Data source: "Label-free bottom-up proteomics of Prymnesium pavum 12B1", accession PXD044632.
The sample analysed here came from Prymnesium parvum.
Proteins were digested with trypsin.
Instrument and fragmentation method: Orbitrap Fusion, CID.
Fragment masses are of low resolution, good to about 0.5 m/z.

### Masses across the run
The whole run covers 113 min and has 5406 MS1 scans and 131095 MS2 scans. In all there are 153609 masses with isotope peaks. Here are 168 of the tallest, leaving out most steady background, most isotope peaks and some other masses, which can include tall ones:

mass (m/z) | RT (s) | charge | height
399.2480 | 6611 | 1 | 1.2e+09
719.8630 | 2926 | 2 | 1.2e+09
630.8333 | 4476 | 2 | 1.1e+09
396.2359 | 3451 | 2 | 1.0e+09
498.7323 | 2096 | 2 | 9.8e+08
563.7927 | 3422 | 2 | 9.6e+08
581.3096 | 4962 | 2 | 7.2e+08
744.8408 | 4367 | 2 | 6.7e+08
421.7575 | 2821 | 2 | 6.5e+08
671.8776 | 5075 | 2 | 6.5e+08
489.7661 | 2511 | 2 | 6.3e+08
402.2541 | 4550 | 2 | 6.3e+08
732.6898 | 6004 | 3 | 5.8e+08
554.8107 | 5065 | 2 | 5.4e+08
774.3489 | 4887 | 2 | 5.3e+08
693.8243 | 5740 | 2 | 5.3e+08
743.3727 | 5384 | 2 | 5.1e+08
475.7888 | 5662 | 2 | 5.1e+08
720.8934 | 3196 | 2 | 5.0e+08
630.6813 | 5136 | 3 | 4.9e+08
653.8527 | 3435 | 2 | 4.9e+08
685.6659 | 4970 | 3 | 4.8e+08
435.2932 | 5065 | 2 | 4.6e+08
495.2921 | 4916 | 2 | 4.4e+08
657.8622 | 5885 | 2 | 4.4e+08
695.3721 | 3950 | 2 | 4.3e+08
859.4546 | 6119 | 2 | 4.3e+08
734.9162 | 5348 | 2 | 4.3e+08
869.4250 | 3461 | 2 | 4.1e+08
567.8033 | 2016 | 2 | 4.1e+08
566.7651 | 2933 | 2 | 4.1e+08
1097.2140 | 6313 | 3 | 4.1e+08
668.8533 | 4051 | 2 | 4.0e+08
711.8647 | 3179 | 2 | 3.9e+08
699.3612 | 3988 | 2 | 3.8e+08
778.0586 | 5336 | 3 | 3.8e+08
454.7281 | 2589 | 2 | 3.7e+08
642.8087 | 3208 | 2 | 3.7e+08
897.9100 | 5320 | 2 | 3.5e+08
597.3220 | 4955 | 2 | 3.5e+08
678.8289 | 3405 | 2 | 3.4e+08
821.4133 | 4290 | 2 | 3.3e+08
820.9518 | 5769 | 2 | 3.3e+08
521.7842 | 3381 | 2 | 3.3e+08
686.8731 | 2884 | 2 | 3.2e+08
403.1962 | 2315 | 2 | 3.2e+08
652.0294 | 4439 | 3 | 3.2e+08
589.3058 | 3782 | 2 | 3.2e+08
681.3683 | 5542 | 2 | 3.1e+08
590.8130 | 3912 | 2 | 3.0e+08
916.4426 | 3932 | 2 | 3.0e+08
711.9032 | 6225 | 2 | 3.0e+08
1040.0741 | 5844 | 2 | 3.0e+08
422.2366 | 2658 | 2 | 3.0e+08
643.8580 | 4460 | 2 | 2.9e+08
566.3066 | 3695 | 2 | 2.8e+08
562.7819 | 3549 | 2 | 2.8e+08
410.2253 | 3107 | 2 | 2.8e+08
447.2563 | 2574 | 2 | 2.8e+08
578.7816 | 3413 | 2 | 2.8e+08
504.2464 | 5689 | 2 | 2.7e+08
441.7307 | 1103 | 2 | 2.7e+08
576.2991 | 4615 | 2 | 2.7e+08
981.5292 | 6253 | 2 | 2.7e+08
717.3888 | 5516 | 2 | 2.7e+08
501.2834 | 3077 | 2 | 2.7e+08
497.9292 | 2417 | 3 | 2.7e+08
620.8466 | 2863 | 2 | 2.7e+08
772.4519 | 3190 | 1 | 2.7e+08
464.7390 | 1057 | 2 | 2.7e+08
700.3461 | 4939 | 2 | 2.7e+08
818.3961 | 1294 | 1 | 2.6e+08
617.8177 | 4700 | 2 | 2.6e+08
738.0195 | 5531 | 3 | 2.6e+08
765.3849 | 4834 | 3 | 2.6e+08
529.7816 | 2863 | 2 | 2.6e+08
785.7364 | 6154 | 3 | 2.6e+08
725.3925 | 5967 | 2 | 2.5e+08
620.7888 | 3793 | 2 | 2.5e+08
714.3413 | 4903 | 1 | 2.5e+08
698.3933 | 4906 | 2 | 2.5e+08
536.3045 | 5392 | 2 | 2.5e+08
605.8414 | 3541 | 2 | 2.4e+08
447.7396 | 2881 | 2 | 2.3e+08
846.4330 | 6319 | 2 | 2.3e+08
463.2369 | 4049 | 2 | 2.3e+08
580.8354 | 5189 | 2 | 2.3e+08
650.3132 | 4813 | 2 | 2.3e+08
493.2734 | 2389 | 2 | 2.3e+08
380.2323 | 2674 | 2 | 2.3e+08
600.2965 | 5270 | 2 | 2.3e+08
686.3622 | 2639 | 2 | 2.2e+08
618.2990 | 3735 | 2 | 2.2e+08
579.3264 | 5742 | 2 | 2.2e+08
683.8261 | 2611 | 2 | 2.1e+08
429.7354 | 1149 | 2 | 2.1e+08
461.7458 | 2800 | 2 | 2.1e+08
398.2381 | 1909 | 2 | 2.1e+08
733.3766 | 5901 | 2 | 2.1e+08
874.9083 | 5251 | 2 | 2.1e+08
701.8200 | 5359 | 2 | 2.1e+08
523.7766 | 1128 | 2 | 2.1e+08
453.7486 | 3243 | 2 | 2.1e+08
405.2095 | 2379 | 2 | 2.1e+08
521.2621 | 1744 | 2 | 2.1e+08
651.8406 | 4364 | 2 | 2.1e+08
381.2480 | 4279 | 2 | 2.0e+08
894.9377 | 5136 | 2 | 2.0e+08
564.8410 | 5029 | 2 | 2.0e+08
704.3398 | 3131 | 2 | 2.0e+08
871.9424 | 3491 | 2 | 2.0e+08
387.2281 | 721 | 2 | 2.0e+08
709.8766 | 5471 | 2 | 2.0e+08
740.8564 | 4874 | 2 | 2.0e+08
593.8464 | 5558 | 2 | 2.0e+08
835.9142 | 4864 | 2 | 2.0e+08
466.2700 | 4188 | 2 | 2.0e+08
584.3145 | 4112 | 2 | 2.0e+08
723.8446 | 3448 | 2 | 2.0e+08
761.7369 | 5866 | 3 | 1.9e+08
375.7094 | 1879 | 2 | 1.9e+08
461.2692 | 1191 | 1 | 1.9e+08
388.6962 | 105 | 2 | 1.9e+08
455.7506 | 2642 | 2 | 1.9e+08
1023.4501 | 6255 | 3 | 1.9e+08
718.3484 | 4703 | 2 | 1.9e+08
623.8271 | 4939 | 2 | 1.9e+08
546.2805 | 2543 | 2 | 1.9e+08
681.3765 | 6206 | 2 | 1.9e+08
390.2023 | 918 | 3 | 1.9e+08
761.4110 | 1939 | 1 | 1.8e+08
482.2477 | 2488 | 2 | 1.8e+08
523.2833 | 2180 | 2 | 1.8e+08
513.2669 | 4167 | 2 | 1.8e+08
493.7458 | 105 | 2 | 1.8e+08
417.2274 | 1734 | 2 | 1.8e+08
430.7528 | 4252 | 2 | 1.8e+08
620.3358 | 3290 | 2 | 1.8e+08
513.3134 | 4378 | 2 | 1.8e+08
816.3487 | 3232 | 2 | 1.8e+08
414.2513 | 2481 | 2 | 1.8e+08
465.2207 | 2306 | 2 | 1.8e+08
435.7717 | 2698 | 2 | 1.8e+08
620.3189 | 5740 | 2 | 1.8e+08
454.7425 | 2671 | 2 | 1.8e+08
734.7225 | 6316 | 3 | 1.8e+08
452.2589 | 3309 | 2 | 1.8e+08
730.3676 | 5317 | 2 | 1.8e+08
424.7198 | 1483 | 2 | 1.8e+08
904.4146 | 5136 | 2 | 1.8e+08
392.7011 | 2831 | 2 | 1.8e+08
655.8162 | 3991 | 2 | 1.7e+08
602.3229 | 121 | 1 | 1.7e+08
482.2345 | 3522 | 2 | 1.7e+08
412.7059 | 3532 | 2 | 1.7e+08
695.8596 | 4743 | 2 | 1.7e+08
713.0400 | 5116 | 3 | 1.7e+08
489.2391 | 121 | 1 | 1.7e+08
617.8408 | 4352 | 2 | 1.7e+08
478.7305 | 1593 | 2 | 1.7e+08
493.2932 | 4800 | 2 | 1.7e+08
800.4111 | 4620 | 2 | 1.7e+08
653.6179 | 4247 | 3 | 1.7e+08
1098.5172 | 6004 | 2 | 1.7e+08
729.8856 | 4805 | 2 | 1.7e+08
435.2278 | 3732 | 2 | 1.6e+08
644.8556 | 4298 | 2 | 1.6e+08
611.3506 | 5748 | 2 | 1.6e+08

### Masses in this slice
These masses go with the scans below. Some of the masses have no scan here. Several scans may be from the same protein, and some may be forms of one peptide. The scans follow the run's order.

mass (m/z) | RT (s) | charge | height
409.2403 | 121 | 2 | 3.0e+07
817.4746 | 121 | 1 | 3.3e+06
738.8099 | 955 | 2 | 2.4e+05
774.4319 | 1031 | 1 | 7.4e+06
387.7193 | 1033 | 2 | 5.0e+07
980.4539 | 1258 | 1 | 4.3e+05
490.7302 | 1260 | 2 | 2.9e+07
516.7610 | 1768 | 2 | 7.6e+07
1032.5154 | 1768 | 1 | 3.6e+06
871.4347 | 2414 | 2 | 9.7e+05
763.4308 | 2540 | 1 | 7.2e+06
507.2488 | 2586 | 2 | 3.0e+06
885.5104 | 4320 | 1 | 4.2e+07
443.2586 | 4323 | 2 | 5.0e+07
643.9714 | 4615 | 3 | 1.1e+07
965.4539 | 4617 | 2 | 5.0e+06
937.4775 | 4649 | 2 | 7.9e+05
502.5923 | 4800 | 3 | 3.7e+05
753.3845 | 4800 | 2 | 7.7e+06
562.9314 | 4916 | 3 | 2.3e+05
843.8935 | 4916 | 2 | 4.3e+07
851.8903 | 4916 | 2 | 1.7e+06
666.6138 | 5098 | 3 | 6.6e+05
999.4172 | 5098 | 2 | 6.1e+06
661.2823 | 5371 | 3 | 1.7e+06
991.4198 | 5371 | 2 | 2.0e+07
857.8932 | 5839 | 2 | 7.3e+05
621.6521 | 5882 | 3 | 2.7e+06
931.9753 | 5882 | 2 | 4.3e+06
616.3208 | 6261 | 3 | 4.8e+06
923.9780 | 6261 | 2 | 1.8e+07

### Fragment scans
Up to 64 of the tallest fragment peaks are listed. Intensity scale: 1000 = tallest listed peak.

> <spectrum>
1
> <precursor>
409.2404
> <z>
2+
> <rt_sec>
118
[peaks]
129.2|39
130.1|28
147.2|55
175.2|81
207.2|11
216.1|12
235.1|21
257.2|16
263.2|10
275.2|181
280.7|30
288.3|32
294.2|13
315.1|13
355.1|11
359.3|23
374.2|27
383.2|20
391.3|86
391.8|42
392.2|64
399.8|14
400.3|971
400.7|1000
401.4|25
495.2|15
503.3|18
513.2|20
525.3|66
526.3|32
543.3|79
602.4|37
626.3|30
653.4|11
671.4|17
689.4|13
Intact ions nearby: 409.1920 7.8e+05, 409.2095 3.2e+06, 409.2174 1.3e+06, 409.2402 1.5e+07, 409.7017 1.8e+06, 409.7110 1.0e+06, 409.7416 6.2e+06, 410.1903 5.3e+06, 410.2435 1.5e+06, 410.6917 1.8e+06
Interpreted peaks: 147.2 [y1], 275.2 [y2], 602.4 [y5], 543.3 [b5], 129.2 [y1-H2O], 525.3 [b5-H2O], 400.7 [precursor-H2O++]
Top hit: QSVIDKK, 99%

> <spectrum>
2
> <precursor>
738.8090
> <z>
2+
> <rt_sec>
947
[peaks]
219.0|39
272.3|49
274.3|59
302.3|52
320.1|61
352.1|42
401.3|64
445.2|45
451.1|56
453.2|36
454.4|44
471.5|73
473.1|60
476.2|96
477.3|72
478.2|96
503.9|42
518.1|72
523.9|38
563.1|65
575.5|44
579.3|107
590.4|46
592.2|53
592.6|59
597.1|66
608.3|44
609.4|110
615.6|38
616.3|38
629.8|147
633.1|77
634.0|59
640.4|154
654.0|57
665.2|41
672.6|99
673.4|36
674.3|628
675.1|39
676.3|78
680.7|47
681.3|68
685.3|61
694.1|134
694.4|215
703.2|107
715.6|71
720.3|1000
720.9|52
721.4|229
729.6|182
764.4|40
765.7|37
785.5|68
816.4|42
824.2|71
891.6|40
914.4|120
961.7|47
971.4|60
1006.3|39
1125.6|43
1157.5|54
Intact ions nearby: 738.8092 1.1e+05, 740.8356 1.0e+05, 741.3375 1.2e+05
Interpreted peaks: 471.5 [b5], 785.5 [b9], 914.4 [b10], 579.3 [b13++], 629.8 [b14++], 694.4 [b15++], 302.3 [y3-H2O], 674.3 [y7-H2O], 454.4 [b5-NH3]
Top hit: RGEAGGGEAEGGETEA, 90%

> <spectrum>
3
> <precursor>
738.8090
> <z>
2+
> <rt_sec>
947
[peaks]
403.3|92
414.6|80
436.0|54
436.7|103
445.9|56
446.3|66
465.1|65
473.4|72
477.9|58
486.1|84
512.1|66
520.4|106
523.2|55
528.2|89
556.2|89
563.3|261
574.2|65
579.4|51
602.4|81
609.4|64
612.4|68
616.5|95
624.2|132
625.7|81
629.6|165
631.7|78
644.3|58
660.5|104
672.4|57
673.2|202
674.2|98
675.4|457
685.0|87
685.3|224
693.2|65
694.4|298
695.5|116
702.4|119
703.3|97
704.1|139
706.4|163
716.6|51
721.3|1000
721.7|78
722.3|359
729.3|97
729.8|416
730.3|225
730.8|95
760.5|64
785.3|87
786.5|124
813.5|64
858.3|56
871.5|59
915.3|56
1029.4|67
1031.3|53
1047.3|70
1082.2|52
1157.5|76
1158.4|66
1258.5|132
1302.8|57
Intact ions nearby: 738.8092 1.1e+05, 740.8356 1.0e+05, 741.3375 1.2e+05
Interpreted peaks: 563.3 [y6], 528.2 [b6], 785.3 [b9], 1157.5 [b13], 1258.5 [b14], 694.4 [b15++], 729.8 [precursor-H2O++], 1158.4 [b13 iso1]
Top hit: RGEAGGGEAEGGETEA, 99%

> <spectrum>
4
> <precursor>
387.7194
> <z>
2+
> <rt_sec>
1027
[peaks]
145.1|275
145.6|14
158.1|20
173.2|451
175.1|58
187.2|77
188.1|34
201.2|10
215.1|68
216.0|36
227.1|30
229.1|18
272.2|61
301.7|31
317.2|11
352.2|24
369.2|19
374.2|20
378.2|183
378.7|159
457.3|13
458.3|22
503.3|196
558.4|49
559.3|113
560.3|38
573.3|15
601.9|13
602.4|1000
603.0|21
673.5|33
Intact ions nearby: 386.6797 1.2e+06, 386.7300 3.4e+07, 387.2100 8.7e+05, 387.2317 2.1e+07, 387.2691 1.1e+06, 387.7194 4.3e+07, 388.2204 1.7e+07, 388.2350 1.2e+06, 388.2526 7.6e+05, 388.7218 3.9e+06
Interpreted peaks: 503.3 [y4], 602.4 [y5], 301.7 [y5++], 673.5 [y6], 173.2 [b2], 272.2 [b3], 145.1 [a2], 378.2 [precursor-H2O++]
Top hit: TAVENIK, 95%

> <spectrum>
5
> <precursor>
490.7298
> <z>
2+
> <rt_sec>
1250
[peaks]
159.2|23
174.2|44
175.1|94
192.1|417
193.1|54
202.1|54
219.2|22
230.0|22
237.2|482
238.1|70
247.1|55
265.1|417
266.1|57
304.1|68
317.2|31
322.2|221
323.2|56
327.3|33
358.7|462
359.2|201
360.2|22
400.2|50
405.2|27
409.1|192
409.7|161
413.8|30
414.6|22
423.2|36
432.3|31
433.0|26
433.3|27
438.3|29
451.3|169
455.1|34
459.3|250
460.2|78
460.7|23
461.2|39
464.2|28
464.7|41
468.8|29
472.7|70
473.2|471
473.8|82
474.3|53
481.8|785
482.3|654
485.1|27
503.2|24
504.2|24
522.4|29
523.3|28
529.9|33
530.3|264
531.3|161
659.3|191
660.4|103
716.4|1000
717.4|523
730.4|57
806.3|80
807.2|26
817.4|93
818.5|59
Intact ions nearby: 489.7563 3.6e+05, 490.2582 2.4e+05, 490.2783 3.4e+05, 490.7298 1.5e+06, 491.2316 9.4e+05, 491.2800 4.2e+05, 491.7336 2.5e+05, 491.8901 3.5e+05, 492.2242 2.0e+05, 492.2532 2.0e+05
Interpreted peaks: 175.1 [y1], 459.3 [y3], 530.3 [y4], 716.4 [y6], 358.7 [y6++], 817.4 [y7], 409.1 [y7++], 265.1 [b2], 451.3 [b4], 522.4 [b5], 806.3 [b7], 247.1 [b2-H2O], 504.2 [b5-H2O], 237.2 [a2], 423.2 [a4], 322.2 [b3 or y2], 659.3 [y5 or b6], 481.8 [precursor-H2O++], 460.2 [y3 iso1], 717.4 [y6 iso1], 807.2 [b7 iso1], 818.5 [y7 iso1]
Top hit: YTGEAHFR, 99%

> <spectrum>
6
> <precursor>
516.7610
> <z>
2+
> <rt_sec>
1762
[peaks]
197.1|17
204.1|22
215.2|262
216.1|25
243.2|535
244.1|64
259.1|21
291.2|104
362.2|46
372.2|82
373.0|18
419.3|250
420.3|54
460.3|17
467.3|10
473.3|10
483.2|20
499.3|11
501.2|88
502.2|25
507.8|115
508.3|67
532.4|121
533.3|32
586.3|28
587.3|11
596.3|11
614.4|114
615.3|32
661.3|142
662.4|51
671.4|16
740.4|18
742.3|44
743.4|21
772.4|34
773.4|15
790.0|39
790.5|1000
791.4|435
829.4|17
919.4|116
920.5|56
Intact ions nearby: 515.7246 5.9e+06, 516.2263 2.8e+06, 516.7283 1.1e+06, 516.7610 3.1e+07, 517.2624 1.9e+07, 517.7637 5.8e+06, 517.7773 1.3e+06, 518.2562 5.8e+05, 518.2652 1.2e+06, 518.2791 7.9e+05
Interpreted peaks: 204.1 [y2], 291.2 [y3], 362.2 [y4], 419.3 [y5], 532.4 [y6], 661.3 [y7], 790.5 [y8], 919.4 [y9], 243.2 [b2], 372.2 [b3], 501.2 [b4], 614.4 [b5], 742.3 [b7], 829.4 [b8], 772.4 [y8-H2O], 483.2 [b4-H2O], 596.3 [b5-H2O], 215.2 [a2], 586.3 [a5], 507.8 [precursor-H2O++], 373.0 [b3 iso1], 420.3 [y5 iso1], 502.2 [b4 iso1], 533.3 [y6 iso1], 615.3 [b5 iso1], 662.4 [y7 iso1], 743.4 [b7 iso1], 791.4 [y8 iso1], 920.5 [y9 iso1]
Top hit: IEEELGASGK, 99%

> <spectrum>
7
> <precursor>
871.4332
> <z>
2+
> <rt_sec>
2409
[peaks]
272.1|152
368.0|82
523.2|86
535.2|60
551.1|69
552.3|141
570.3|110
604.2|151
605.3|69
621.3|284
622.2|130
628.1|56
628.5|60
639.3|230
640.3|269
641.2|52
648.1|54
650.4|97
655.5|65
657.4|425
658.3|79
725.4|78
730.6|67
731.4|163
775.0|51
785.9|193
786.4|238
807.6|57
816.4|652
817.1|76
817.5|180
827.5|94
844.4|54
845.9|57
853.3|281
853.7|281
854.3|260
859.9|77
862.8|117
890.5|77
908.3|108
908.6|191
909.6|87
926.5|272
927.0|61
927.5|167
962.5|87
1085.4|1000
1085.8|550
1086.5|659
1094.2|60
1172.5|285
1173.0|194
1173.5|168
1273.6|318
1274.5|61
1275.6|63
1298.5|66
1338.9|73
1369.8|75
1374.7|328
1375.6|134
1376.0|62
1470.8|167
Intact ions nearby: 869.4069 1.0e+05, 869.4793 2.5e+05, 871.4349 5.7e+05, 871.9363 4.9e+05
Interpreted peaks: 272.1 [y2], 648.1 [y6], 816.4 [y8], 1085.4 [y11], 1172.5 [y12], 1273.6 [y13], 1374.7 [y14], 785.9 [y16++], 368.0 [b4], 570.3 [b6], 657.4 [b7], 926.5 [b10], 1369.8 [b15], 1470.8 [b16], 628.5 [y13-H2O++], 552.3 [b6-H2O], 639.3 [b7-H2O], 640.3 [b7-NH3], 908.6 [b10-H2O], 827.5 [a9], 641.2 [b7-NH3 iso1], 658.3 [b7 iso1], 909.6 [b10-H2O iso1], 1274.5 [y13 iso1], 1375.6 [y14 iso1]
Top hit: GNPVTTSPTAPASSTTPR, 99%

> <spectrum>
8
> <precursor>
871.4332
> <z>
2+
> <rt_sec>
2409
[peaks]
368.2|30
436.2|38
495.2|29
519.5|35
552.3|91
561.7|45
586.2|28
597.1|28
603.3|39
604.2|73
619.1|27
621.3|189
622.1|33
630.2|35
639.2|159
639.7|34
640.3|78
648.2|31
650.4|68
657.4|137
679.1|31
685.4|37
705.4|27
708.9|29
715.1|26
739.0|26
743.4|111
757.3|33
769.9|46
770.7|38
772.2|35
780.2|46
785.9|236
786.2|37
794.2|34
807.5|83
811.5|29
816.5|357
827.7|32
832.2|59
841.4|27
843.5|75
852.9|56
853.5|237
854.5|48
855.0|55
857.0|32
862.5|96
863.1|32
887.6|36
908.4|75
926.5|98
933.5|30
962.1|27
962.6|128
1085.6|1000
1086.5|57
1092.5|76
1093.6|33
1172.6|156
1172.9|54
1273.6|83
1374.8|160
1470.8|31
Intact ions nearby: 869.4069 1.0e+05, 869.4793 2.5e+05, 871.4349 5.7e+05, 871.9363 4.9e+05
Same precursor as scan 7 and at about the same time. The peaks in common include that scan's b16, y6, y8, y11, y12, y13, y14 and y16++.
Interpreted peaks: 648.2 [y6], 816.5 [y8], 887.6 [y9], 1085.6 [y11], 1172.6 [y12], 1273.6 [y13], 1374.8 [y14], 785.9 [y16++], 368.2 [b4], 657.4 [b7], 926.5 [b10], 1470.8 [b16], 552.3 [b6-H2O], 639.2 [b7-H2O], 908.4 [b10-H2O], 862.5 [precursor-H2O++], 1086.5 [y11 iso1]
Top hit: GNPVTTSPTAPASSTTPR, 99%

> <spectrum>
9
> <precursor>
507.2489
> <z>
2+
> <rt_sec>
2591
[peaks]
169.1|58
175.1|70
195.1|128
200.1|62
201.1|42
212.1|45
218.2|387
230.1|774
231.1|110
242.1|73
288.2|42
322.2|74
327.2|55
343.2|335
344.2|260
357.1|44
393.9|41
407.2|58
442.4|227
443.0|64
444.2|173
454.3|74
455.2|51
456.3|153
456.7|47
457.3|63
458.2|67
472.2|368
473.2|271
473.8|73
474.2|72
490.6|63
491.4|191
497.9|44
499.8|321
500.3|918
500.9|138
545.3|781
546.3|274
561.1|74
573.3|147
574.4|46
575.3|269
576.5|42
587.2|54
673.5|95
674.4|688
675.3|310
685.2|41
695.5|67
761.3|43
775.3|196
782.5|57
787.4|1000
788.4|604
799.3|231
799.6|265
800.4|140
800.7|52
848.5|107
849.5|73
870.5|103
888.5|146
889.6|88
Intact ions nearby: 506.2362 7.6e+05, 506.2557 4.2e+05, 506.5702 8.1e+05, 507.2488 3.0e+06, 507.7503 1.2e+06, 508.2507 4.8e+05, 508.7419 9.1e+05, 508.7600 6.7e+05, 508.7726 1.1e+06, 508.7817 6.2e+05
Interpreted peaks: no ion series assigned
Top hit: none found

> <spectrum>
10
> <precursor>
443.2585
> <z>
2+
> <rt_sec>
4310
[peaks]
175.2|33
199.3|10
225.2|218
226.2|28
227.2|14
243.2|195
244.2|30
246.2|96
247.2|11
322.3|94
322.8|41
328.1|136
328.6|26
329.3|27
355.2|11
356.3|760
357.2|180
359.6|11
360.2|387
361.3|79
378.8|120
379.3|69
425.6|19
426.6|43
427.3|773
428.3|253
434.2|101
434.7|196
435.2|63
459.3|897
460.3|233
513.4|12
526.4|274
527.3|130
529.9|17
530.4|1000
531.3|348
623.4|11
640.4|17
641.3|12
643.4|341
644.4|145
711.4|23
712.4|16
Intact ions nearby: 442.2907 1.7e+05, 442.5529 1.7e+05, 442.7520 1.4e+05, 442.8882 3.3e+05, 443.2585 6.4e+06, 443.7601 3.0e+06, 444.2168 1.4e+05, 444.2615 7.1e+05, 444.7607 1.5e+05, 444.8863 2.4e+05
Interpreted peaks: 175.2 [y1], 246.2 [y2], 360.2 [y3], 459.3 [y4], 530.4 [y5], 643.4 [y6], 322.3 [y6++], 378.8 [y7++], 243.2 [b2], 356.3 [b3], 427.3 [b4], 526.4 [b5], 640.4 [b6], 711.4 [b7], 225.2 [b2-H2O], 434.2 [precursor-H2O++], 357.2 [b3 iso1], 361.3 [y3 iso1], 428.3 [b4 iso1], 460.3 [y4 iso1], 527.3 [b5 iso1], 531.3 [y5 iso1], 644.4 [y6 iso1]
Top hit: [Acetyl]-SIIAVNAR, 99%

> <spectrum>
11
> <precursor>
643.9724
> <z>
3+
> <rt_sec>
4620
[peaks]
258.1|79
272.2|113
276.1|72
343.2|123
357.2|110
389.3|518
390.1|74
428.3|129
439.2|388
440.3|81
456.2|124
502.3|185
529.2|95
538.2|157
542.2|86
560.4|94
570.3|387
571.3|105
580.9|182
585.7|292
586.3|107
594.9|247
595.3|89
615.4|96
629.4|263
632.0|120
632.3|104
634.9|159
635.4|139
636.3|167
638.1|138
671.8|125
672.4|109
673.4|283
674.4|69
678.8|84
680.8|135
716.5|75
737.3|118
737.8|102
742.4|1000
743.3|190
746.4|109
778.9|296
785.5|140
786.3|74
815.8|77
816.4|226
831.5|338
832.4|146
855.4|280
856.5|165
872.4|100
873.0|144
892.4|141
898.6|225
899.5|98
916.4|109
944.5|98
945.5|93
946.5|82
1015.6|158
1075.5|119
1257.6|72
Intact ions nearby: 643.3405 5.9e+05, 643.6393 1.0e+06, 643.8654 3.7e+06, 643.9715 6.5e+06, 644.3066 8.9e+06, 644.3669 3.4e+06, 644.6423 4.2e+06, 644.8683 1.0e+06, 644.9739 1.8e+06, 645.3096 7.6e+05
Interpreted peaks: 276.1 [y2], 439.2 [y3], 570.3 [y4], 742.4 [y6], 855.4 [y7], 428.3 [y7++], 1257.6 [y11], 629.4 [y11++], 560.4 [b5], 673.4 [b6], 831.5 [b8], 1075.5 [b10], 538.2 [b10++], 594.9 [b11++], 680.8 [b13++], 746.4 [b14++], 892.4 [b16++], 258.1 [y2-H2O], 542.2 [b5-H2O], 529.2 [b10-H2O++], 636.3 [b12-H2O++], 737.3 [b14-H2O++], 638.1 [precursor-H2O+++], 440.3 [y3 iso1], 571.3 [y4 iso1], 674.4 [b6 iso1], 743.3 [y6 iso1], 832.4 [b8 iso1], 856.5 [y7 iso1]
Top hit: DKSQTITGDELTAMYEK, 99%

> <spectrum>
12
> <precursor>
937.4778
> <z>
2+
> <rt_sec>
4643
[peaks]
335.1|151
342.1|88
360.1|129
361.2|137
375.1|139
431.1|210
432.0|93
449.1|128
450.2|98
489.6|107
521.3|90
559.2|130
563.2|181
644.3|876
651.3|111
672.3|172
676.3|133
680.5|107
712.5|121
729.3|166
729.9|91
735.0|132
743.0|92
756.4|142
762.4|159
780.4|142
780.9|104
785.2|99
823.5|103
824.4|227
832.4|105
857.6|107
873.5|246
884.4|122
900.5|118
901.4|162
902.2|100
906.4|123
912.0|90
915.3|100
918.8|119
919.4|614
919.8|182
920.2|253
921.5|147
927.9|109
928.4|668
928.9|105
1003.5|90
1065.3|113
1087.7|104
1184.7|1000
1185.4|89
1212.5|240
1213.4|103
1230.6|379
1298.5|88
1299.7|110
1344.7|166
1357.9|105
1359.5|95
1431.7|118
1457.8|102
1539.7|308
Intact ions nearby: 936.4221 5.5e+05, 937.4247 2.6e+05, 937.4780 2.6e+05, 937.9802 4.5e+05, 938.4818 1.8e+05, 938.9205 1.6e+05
Interpreted peaks: 335.1 [y3], 644.3 [y6], 857.6 [y8], 1087.7 [y10], 1184.7 [y11], 1344.7 [y12], 1431.7 [y13], 780.9 [y14++], 824.4 [y15++], 1230.6 [b11], 1539.7 [b14], 672.3 [b6-H2O], 1212.5 [b11-H2O], 928.4 [precursor-H2O++], 1213.4 [b11-H2O iso1]
Top hit: LLSESC[Carbamidomethyl]PETNVPLVSTK, 99%

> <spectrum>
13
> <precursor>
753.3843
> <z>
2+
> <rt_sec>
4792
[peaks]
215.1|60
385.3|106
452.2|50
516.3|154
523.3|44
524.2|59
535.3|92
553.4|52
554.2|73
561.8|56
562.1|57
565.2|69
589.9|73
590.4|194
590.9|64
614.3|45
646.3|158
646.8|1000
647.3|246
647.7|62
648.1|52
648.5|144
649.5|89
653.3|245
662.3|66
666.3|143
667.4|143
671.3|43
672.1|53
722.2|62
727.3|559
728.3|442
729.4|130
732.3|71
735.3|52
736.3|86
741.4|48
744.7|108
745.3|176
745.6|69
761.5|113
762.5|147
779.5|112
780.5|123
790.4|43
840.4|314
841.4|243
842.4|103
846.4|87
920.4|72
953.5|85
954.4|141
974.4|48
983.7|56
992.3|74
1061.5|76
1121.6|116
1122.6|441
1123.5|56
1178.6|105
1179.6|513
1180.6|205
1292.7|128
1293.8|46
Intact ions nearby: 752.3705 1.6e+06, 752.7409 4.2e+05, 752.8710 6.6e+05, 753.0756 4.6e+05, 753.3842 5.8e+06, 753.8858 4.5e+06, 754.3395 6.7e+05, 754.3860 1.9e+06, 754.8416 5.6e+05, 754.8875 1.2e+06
Interpreted peaks: 523.3 [y4], 727.3 [y6], 840.4 [y7], 953.5 [y8], 1121.6 [y10], 1178.6 [y11], 589.9 [y11++], 646.3 [y12++], 215.1 [b2], 385.3 [b4], 553.4 [b6], 666.3 [b7], 779.5 [b8], 983.7 [b10], 653.3 [y5-NH3], 535.3 [b6-H2O], 761.5 [b8-H2O], 745.3 [precursor-NH3++]
Top hit: TIIGPALIGM[Oxidation]DC[Carbamidomethyl]TK, 99%

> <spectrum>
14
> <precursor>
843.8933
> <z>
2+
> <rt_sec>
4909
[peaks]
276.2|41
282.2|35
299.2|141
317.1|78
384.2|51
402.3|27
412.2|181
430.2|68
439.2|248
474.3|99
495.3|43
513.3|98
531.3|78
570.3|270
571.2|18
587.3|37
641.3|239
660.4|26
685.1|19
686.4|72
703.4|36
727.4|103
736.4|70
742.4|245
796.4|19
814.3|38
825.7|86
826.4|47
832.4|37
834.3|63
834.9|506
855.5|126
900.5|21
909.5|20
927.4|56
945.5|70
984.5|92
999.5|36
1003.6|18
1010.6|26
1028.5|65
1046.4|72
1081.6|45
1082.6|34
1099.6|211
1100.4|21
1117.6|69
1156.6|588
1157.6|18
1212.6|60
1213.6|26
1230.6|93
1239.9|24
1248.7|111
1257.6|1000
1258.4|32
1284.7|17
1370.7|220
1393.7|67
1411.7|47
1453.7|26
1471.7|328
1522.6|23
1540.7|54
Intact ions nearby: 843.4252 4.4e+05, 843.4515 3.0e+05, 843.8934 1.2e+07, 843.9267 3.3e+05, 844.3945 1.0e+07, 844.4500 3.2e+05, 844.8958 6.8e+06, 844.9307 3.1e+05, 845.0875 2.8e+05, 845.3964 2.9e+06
Relative to scan 11, this peptide measures about 243.12 Da lighter. The peaks in common include that scan's y2, y3, y6, y7 and y11. Shifted by that mass: that scan's b5 to 317.1 (b3 here), b6 to 430.2 (b4 here), b10 to 832.4 (b8 here).
Interpreted peaks: 276.2 [y2], 439.2 [y3], 641.3 [y5], 742.4 [y6], 855.5 [y7], 984.5 [y8], 1099.6 [y9], 1156.6 [y10], 1257.6 [y11], 1370.7 [y12], 1471.7 [y13], 736.4 [y13++], 317.1 [b3], 430.2 [b4], 531.3 [b5], 703.4 [b7], 832.4 [b8], 945.5 [b9], 1046.4 [b10], 1117.6 [b11], 1248.7 [b12], 1411.7 [b13], 1540.7 [b14], 1081.6 [y9-H2O], 1453.7 [y13-H2O], 727.4 [y13-H2O++], 299.2 [b3-H2O], 412.2 [b4-H2O], 513.3 [b5-H2O], 686.4 [b7-NH3], 814.3 [b8-H2O], 927.4 [b9-H2O], 1028.5 [b10-H2O], 1230.6 [b12-H2O], 1393.7 [b13-H2O], 1522.6 [b14-H2O], 402.3 [a4], 570.3 [y4 or b6-H2O], 834.9 [precursor-H2O++], 1100.4 [y9 iso1], 1157.6 [y10 iso1]
Top hit: SQTITGDELTAMYEK, 99%

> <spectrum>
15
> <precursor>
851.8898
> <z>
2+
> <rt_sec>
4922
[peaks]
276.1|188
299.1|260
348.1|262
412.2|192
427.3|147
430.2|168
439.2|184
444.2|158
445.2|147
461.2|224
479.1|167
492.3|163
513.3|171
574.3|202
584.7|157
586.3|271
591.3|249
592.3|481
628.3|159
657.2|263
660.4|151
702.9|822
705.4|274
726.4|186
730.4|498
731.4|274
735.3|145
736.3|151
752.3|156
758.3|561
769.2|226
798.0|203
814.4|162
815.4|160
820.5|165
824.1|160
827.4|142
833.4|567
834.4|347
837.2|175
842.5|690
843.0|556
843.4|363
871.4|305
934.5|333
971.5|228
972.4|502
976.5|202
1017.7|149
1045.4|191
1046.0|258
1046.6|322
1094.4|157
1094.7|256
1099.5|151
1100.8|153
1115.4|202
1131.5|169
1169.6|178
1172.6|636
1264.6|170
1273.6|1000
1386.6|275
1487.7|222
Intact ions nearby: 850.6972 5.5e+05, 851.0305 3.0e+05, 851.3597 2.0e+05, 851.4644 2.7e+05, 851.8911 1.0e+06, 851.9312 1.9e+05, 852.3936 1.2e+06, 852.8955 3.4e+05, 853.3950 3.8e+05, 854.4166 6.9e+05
Compared with scan 14, this peptide measures about 15.99 Da heavier. The peaks in common include scan 14's b4, b10, y2 and y3. Moved by the same mass: scan 14's b12 to 1264.6, y5 to 657.2, y6 to 758.3, y7 to 871.4, y9 to 1115.4.
Interpreted peaks: 276.1 [y2], 439.2 [y3], 586.3 [y4], 657.2 [y5], 758.3 [y6], 871.4 [y7], 1115.4 [y9], 1172.6 [y10], 1273.6 [y11], 1386.6 [y12], 1487.7 [y13], 430.2 [b4], 1046.6 [b10], 1264.6 [b12], 299.1 [b3-H2O], 412.2 [b4-H2O], 513.3 [b5-H2O], 814.4 [b8-H2O], 1099.5 [b11-H2O], 842.5 [precursor-H2O++]
Top hit: SQTITGDELTAM[Oxidation]YEK, 99%

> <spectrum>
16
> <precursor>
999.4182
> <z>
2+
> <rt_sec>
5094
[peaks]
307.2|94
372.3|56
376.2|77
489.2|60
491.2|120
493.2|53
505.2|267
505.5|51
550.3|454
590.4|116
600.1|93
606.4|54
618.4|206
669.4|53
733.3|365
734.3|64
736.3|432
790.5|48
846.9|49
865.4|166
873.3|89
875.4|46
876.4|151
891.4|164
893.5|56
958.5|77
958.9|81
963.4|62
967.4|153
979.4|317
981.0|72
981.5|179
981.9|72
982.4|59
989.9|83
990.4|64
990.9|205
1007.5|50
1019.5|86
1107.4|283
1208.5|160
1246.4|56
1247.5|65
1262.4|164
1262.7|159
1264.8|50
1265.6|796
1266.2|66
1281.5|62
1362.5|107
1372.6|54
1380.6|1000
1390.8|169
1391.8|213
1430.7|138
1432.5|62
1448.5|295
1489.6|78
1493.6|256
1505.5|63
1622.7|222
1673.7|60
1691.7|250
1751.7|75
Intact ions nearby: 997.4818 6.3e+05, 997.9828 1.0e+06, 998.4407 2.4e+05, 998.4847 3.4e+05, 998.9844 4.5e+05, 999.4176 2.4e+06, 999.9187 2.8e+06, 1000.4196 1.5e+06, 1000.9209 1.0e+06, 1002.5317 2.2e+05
Interpreted peaks: 307.2 [y2], 493.2 [y3], 550.3 [y4], 736.3 [y5], 865.4 [y6], 979.4 [y7], 1107.4 [y8], 1208.5 [y9], 1265.6 [y10], 1380.6 [y11], 1493.6 [y12], 1622.7 [y13], 1751.7 [y14], 876.4 [y14++], 376.2 [b3], 505.2 [b4], 618.4 [b5], 733.3 [b6], 790.5 [b7], 891.4 [b8], 1019.5 [b9], 1262.4 [b11], 1448.5 [b12], 1505.5 [b13], 1691.7 [b14], 1247.5 [y10-H2O], 1362.5 [y11-H2O], 873.3 [b8-H2O], 1430.7 [b12-H2O], 1673.7 [b14-H2O], 590.4 [a5], 990.4 [precursor-H2O++], 734.3 [b6 iso1]
Top hit: M[Oxidation]VEEIDGTQNEWGWC[Carbamidomethyl]K, 99%

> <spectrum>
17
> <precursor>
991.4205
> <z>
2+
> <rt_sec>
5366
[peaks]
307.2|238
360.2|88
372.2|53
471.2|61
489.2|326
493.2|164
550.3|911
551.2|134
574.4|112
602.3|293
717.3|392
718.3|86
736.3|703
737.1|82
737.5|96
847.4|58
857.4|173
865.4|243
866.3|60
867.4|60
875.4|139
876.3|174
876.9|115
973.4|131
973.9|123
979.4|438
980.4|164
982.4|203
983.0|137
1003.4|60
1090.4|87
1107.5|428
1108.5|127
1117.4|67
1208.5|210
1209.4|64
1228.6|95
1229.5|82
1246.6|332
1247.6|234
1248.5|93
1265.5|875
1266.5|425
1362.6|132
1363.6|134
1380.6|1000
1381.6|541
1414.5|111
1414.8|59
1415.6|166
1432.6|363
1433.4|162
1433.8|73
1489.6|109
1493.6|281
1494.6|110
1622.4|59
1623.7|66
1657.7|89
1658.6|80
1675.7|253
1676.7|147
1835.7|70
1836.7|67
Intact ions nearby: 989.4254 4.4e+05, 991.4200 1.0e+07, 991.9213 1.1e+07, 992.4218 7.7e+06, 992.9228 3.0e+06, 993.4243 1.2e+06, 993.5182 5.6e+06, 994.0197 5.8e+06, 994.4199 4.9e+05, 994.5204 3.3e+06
Against scan 16, the neutral mass is about 16.00 Da lighter. The peaks in common include that scan's y6, y7, y8, y9, y10, y11, y12 and y14++. Moved by the same mass: scan 16's b3 to 360.2, b4 to 489.2, b5 to 602.3, b6 to 717.3, b8 to 875.4.
Interpreted peaks: 307.2 [y2], 493.2 [y3], 550.3 [y4], 736.3 [y5], 865.4 [y6], 979.4 [y7], 1107.5 [y8], 1208.5 [y9], 1265.5 [y10], 1380.6 [y11], 1493.6 [y12], 876.3 [y14++], 360.2 [b3], 489.2 [b4], 602.3 [b5], 717.3 [b6], 875.4 [b8], 1003.4 [b9], 1117.4 [b10], 1246.6 [b11], 1432.6 [b12], 1489.6 [b13], 1675.7 [b14], 1835.7 [b15], 1090.4 [y8-NH3], 1362.6 [y11-H2O], 1363.6 [y11-NH3], 867.4 [y14-H2O++], 471.2 [b4-H2O], 857.4 [b8-H2O], 1228.6 [b11-H2O], 1414.8 [b12-H2O], 1415.6 [b12-NH3], 1657.7 [b14-H2O], 574.4 [a5], 982.4 [precursor-H2O++], 551.2 [y4 iso1], 866.3 [y6 iso1], 980.4 [y7 iso1], 1108.5 [y8 iso1], 1209.4 [y9 iso1], 1229.5 [b11-H2O iso1], 1266.5 [y10 iso1], 1381.6 [y11 iso1], 1433.4 [b12 iso1], 1494.6 [y12 iso1], 1658.6 [b14-H2O iso1], 1676.7 [b14 iso1], 1836.7 [b15 iso1]
Top hit: MVEEIDGTQNEWGWC[Carbamidomethyl]K, 99%

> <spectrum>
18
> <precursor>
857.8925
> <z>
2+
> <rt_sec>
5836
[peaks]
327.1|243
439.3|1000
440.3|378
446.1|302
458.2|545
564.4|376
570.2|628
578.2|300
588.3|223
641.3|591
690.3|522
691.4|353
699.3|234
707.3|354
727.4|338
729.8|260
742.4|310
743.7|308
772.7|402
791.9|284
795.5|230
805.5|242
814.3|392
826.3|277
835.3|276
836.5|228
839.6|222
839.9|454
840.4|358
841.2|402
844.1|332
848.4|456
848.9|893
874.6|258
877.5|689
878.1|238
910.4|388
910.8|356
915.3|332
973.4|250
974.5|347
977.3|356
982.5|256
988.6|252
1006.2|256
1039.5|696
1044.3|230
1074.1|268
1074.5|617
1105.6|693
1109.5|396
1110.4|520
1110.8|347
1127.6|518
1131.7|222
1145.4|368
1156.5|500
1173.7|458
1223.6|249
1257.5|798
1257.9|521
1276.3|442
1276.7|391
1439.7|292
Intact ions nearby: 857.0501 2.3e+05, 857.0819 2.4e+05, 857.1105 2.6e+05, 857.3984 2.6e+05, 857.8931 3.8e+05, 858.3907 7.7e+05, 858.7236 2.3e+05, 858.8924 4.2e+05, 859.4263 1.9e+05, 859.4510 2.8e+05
Relative to scan 14, the neutral mass is about 28.00 Da heavier. The peaks in common include scan 14's y3, y5, y6, y10 and y11. Shifted by that mass: scan 14's b4 to 458.2, b9 to 973.4, b10 to 1074.5, b11 to 1145.4, b12 to 1276.7.
Interpreted peaks: 439.3 [y3], 570.2 [y4], 641.3 [y5], 742.4 [y6], 1156.5 [y10], 1257.5 [y11], 458.2 [b4], 973.4 [b9], 1074.5 [b10], 1145.4 [b11], 1276.7 [b12], 1439.7 [b13], 327.1 [b3-H2O], 588.3 [a6], 848.9 [precursor-H2O++], 440.3 [y3 iso1]
Top hit: [Formyl]-SQTITGDELTAMYEK, 90%

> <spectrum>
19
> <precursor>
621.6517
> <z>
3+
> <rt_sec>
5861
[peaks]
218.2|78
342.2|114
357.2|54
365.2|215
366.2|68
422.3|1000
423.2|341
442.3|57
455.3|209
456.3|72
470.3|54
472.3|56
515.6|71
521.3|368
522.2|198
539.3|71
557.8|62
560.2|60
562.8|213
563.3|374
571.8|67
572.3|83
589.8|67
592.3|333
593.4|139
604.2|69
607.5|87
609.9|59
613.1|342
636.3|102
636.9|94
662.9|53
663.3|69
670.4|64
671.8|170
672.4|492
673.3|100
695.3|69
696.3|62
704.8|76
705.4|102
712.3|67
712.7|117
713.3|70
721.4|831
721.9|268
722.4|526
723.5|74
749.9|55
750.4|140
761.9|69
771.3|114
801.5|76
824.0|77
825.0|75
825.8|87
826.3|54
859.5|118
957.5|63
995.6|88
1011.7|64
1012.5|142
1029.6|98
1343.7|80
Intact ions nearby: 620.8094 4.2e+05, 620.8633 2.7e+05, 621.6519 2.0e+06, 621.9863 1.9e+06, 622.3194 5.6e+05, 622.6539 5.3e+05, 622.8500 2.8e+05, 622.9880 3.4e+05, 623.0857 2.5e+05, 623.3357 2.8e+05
Interpreted peaks: 218.2 [y2], 365.2 [y3], 422.3 [y4], 521.3 [y5], 592.3 [y6], 721.4 [y7], 704.8 [y14++], 825.8 [y16++], 342.2 [b3], 455.3 [b4], 1029.6 [b10], 571.8 [b11++], 636.3 [b12++], 671.8 [b13++], 749.9 [b15++], 562.8 [b11-H2O++], 662.9 [b13-H2O++], 366.2 [y3 iso1], 423.2 [y4 iso1], 456.3 [b4 iso1], 593.4 [y6 iso1]
Top hit: VNQIGSITESIEAVGM[Oxidation]AK, 99%

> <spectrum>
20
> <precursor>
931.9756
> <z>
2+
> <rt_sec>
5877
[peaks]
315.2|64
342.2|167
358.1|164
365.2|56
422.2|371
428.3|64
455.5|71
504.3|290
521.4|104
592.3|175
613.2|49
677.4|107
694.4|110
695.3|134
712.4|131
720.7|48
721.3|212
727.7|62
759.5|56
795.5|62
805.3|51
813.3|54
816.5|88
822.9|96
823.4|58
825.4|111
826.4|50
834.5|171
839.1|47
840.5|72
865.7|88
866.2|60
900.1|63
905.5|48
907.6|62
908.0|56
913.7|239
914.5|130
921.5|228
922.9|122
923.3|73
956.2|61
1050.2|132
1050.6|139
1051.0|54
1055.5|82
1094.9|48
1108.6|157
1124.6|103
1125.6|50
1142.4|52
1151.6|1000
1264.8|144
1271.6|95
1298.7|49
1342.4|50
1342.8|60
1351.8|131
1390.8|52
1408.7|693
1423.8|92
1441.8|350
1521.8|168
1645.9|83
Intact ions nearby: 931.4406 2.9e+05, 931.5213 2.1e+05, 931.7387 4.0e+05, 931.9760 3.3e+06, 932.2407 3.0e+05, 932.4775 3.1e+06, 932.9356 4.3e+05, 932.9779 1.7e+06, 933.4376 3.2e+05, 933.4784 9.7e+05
Same neutral mass as scan 19, in a different charge state and at about the same time. Shared peaks include scan 19's b3, b4, y3, y4, y5, y6, y7 and y16++.
Interpreted peaks: 365.2 [y3], 422.2 [y4], 521.4 [y5], 592.3 [y6], 721.3 [y7], 834.5 [y8], 921.5 [y9], 1050.6 [y10], 1151.6 [y11], 1264.8 [y12], 1351.8 [y13], 1408.7 [y14], 1521.8 [y15], 825.4 [y16++], 342.2 [b3], 455.5 [b4], 712.4 [b7], 1271.6 [b12], 1342.8 [b13], 1441.8 [b14], 1645.9 [b16], 504.3 [y5-NH3], 1390.8 [y14-H2O], 694.4 [b7-H2O], 695.3 [b7-NH3], 795.5 [b8-H2O], 1124.6 [b11-H2O], 1423.8 [b14-H2O], 816.5 [y8-H2O or y16-H2O++], 922.9 [precursor-H2O++]
Top hit: VNQIGSITESIEAVGM[Oxidation]AK, 99%

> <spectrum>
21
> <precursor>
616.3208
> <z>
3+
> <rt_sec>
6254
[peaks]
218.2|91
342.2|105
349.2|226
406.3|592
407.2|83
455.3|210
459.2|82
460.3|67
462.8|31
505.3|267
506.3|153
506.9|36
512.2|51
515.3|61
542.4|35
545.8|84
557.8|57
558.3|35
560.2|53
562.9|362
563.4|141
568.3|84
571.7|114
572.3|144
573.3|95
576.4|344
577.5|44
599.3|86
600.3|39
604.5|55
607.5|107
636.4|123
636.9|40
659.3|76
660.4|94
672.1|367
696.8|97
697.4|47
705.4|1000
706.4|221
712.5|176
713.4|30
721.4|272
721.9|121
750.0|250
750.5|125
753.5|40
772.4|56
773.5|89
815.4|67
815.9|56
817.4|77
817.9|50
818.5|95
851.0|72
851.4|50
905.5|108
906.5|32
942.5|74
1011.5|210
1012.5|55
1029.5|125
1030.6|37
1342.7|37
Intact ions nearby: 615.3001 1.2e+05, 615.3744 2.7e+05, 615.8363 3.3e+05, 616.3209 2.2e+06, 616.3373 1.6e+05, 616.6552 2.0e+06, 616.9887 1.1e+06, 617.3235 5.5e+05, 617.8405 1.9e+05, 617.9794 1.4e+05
Relative to scan 19, this peptide measures about 15.99 Da lighter. The peaks in common include scan 19's b3, b4, b10, b12++, b13++, b15++ and y2. Shifted by that mass: that scan's y3 to 349.2, y4 to 406.3, y5 to 505.3, y6 to 576.4, y7 to 705.4.
Interpreted peaks: 218.2 [y2], 349.2 [y3], 406.3 [y4], 505.3 [y5], 576.4 [y6], 705.4 [y7], 818.5 [y8], 905.5 [y9], 568.3 [y11++], 696.8 [y14++], 753.5 [y15++], 817.4 [y16++], 342.2 [b3], 455.3 [b4], 512.2 [b5], 599.3 [b6], 712.5 [b7], 942.5 [b9], 1029.5 [b10], 515.3 [b10++], 572.3 [b11++], 636.4 [b12++], 1342.7 [b13], 672.1 [b13++], 721.4 [b14++], 750.0 [b15++], 815.4 [b16++], 851.0 [b17++], 558.3 [y6-H2O], 462.8 [b9-H2O++], 562.9 [b11-H2O++], 407.2 [y4 iso1], 577.5 [y6 iso1], 600.3 [b6 iso1], 706.4 [y7 iso1], 713.4 [b7 iso1], 906.5 [y9 iso1], 1030.6 [b10 iso1]
Top hit: VNQIGSITESIEAVGMAK, 99%

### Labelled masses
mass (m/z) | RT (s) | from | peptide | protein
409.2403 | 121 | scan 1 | QSVIDKK | phosphopyruvate hydratase (A0AB34IJ96)
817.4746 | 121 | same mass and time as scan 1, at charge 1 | QSVIDKK | phosphopyruvate hydratase (A0AB34IJ96)
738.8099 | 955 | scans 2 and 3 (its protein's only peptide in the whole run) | RGEAGGGEAEGGETEA | Uncharacterized protein (A0AB34III9) (rests on one peptide)
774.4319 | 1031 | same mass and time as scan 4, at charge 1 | TAVENIK | phosphopyruvate hydratase (A0AB34IJ96)
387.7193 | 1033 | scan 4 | TAVENIK | phosphopyruvate hydratase (A0AB34IJ96)
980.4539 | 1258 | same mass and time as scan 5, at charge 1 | YTGEAHFR | phosphopyruvate hydratase (A0AB34IJ96)
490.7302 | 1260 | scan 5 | YTGEAHFR | phosphopyruvate hydratase (A0AB34IJ96)
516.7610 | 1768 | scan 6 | IEEELGASGK | phosphopyruvate hydratase (A0AB34IJ96)
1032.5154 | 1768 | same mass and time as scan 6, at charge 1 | IEEELGASGK | phosphopyruvate hydratase (A0AB34IJ96)
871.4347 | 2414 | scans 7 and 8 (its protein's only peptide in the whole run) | GNPVTTSPTAPASSTTPR | Uncharacterized protein (A0AB34IKC8) (rests on one peptide)
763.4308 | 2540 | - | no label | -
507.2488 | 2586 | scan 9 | no label | -
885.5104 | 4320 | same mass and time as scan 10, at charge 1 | [Acetyl]-SIIAVNAR | phosphopyruvate hydratase (A0AB34IJ96)
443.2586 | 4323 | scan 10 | [Acetyl]-SIIAVNAR | phosphopyruvate hydratase (A0AB34IJ96)
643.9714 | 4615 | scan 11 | DKSQTITGDELTAMYEK | phosphopyruvate hydratase (A0AB34IJ96)
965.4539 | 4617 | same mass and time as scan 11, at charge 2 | DKSQTITGDELTAMYEK | phosphopyruvate hydratase (A0AB34IJ96)
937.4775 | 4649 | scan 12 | LLSESC[Carbamidomethyl]PETNVPLVSTK | Uncharacterized protein (A0AB34JCX5)
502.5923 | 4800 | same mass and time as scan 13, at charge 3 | TIIGPALIGM[Oxidation]DC[Carbamidomethyl]TK | phosphopyruvate hydratase (A0AB34IJ96)
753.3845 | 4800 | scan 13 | TIIGPALIGM[Oxidation]DC[Carbamidomethyl]TK | phosphopyruvate hydratase (A0AB34IJ96)
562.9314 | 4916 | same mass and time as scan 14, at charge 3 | SQTITGDELTAMYEK | phosphopyruvate hydratase (A0AB34IJ96)
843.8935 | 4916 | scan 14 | SQTITGDELTAMYEK | phosphopyruvate hydratase (A0AB34IJ96)
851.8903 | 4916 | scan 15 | SQTITGDELTAM[Oxidation]YEK | phosphopyruvate hydratase (A0AB34IJ96)
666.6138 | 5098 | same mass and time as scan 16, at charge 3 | M[Oxidation]VEEIDGTQNEWGWC[Carbamidomethyl]K | phosphopyruvate hydratase (A0AB34IJ96)
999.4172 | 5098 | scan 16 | M[Oxidation]VEEIDGTQNEWGWC[Carbamidomethyl]K | phosphopyruvate hydratase (A0AB34IJ96)
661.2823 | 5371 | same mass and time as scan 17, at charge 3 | MVEEIDGTQNEWGWC[Carbamidomethyl]K | phosphopyruvate hydratase (A0AB34IJ96)
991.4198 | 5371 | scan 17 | MVEEIDGTQNEWGWC[Carbamidomethyl]K | phosphopyruvate hydratase (A0AB34IJ96)
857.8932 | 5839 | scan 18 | [Formyl]-SQTITGDELTAMYEK | phosphopyruvate hydratase (A0AB34IJ96)
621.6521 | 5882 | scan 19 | VNQIGSITESIEAVGM[Oxidation]AK | phosphopyruvate hydratase (A0AB34IJ96)
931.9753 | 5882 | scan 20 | VNQIGSITESIEAVGM[Oxidation]AK | phosphopyruvate hydratase (A0AB34IJ96)
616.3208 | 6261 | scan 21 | VNQIGSITESIEAVGMAK | phosphopyruvate hydratase (A0AB34IJ96)
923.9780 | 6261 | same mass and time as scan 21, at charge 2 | VNQIGSITESIEAVGMAK | phosphopyruvate hydratase (A0AB34IJ96)

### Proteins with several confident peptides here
- Scans 1, 4, 5, 6, 10, 11, 13, 14, 15, 16, 17, 18, 19, 20 and 21: 10 peptides of phosphopyruvate hydratase (AB1Y20_011702, A0AB34IJ96). These scans cover residues 2-9, 64-107, 276-292, 356-373 and 425-442 of its 449 residues.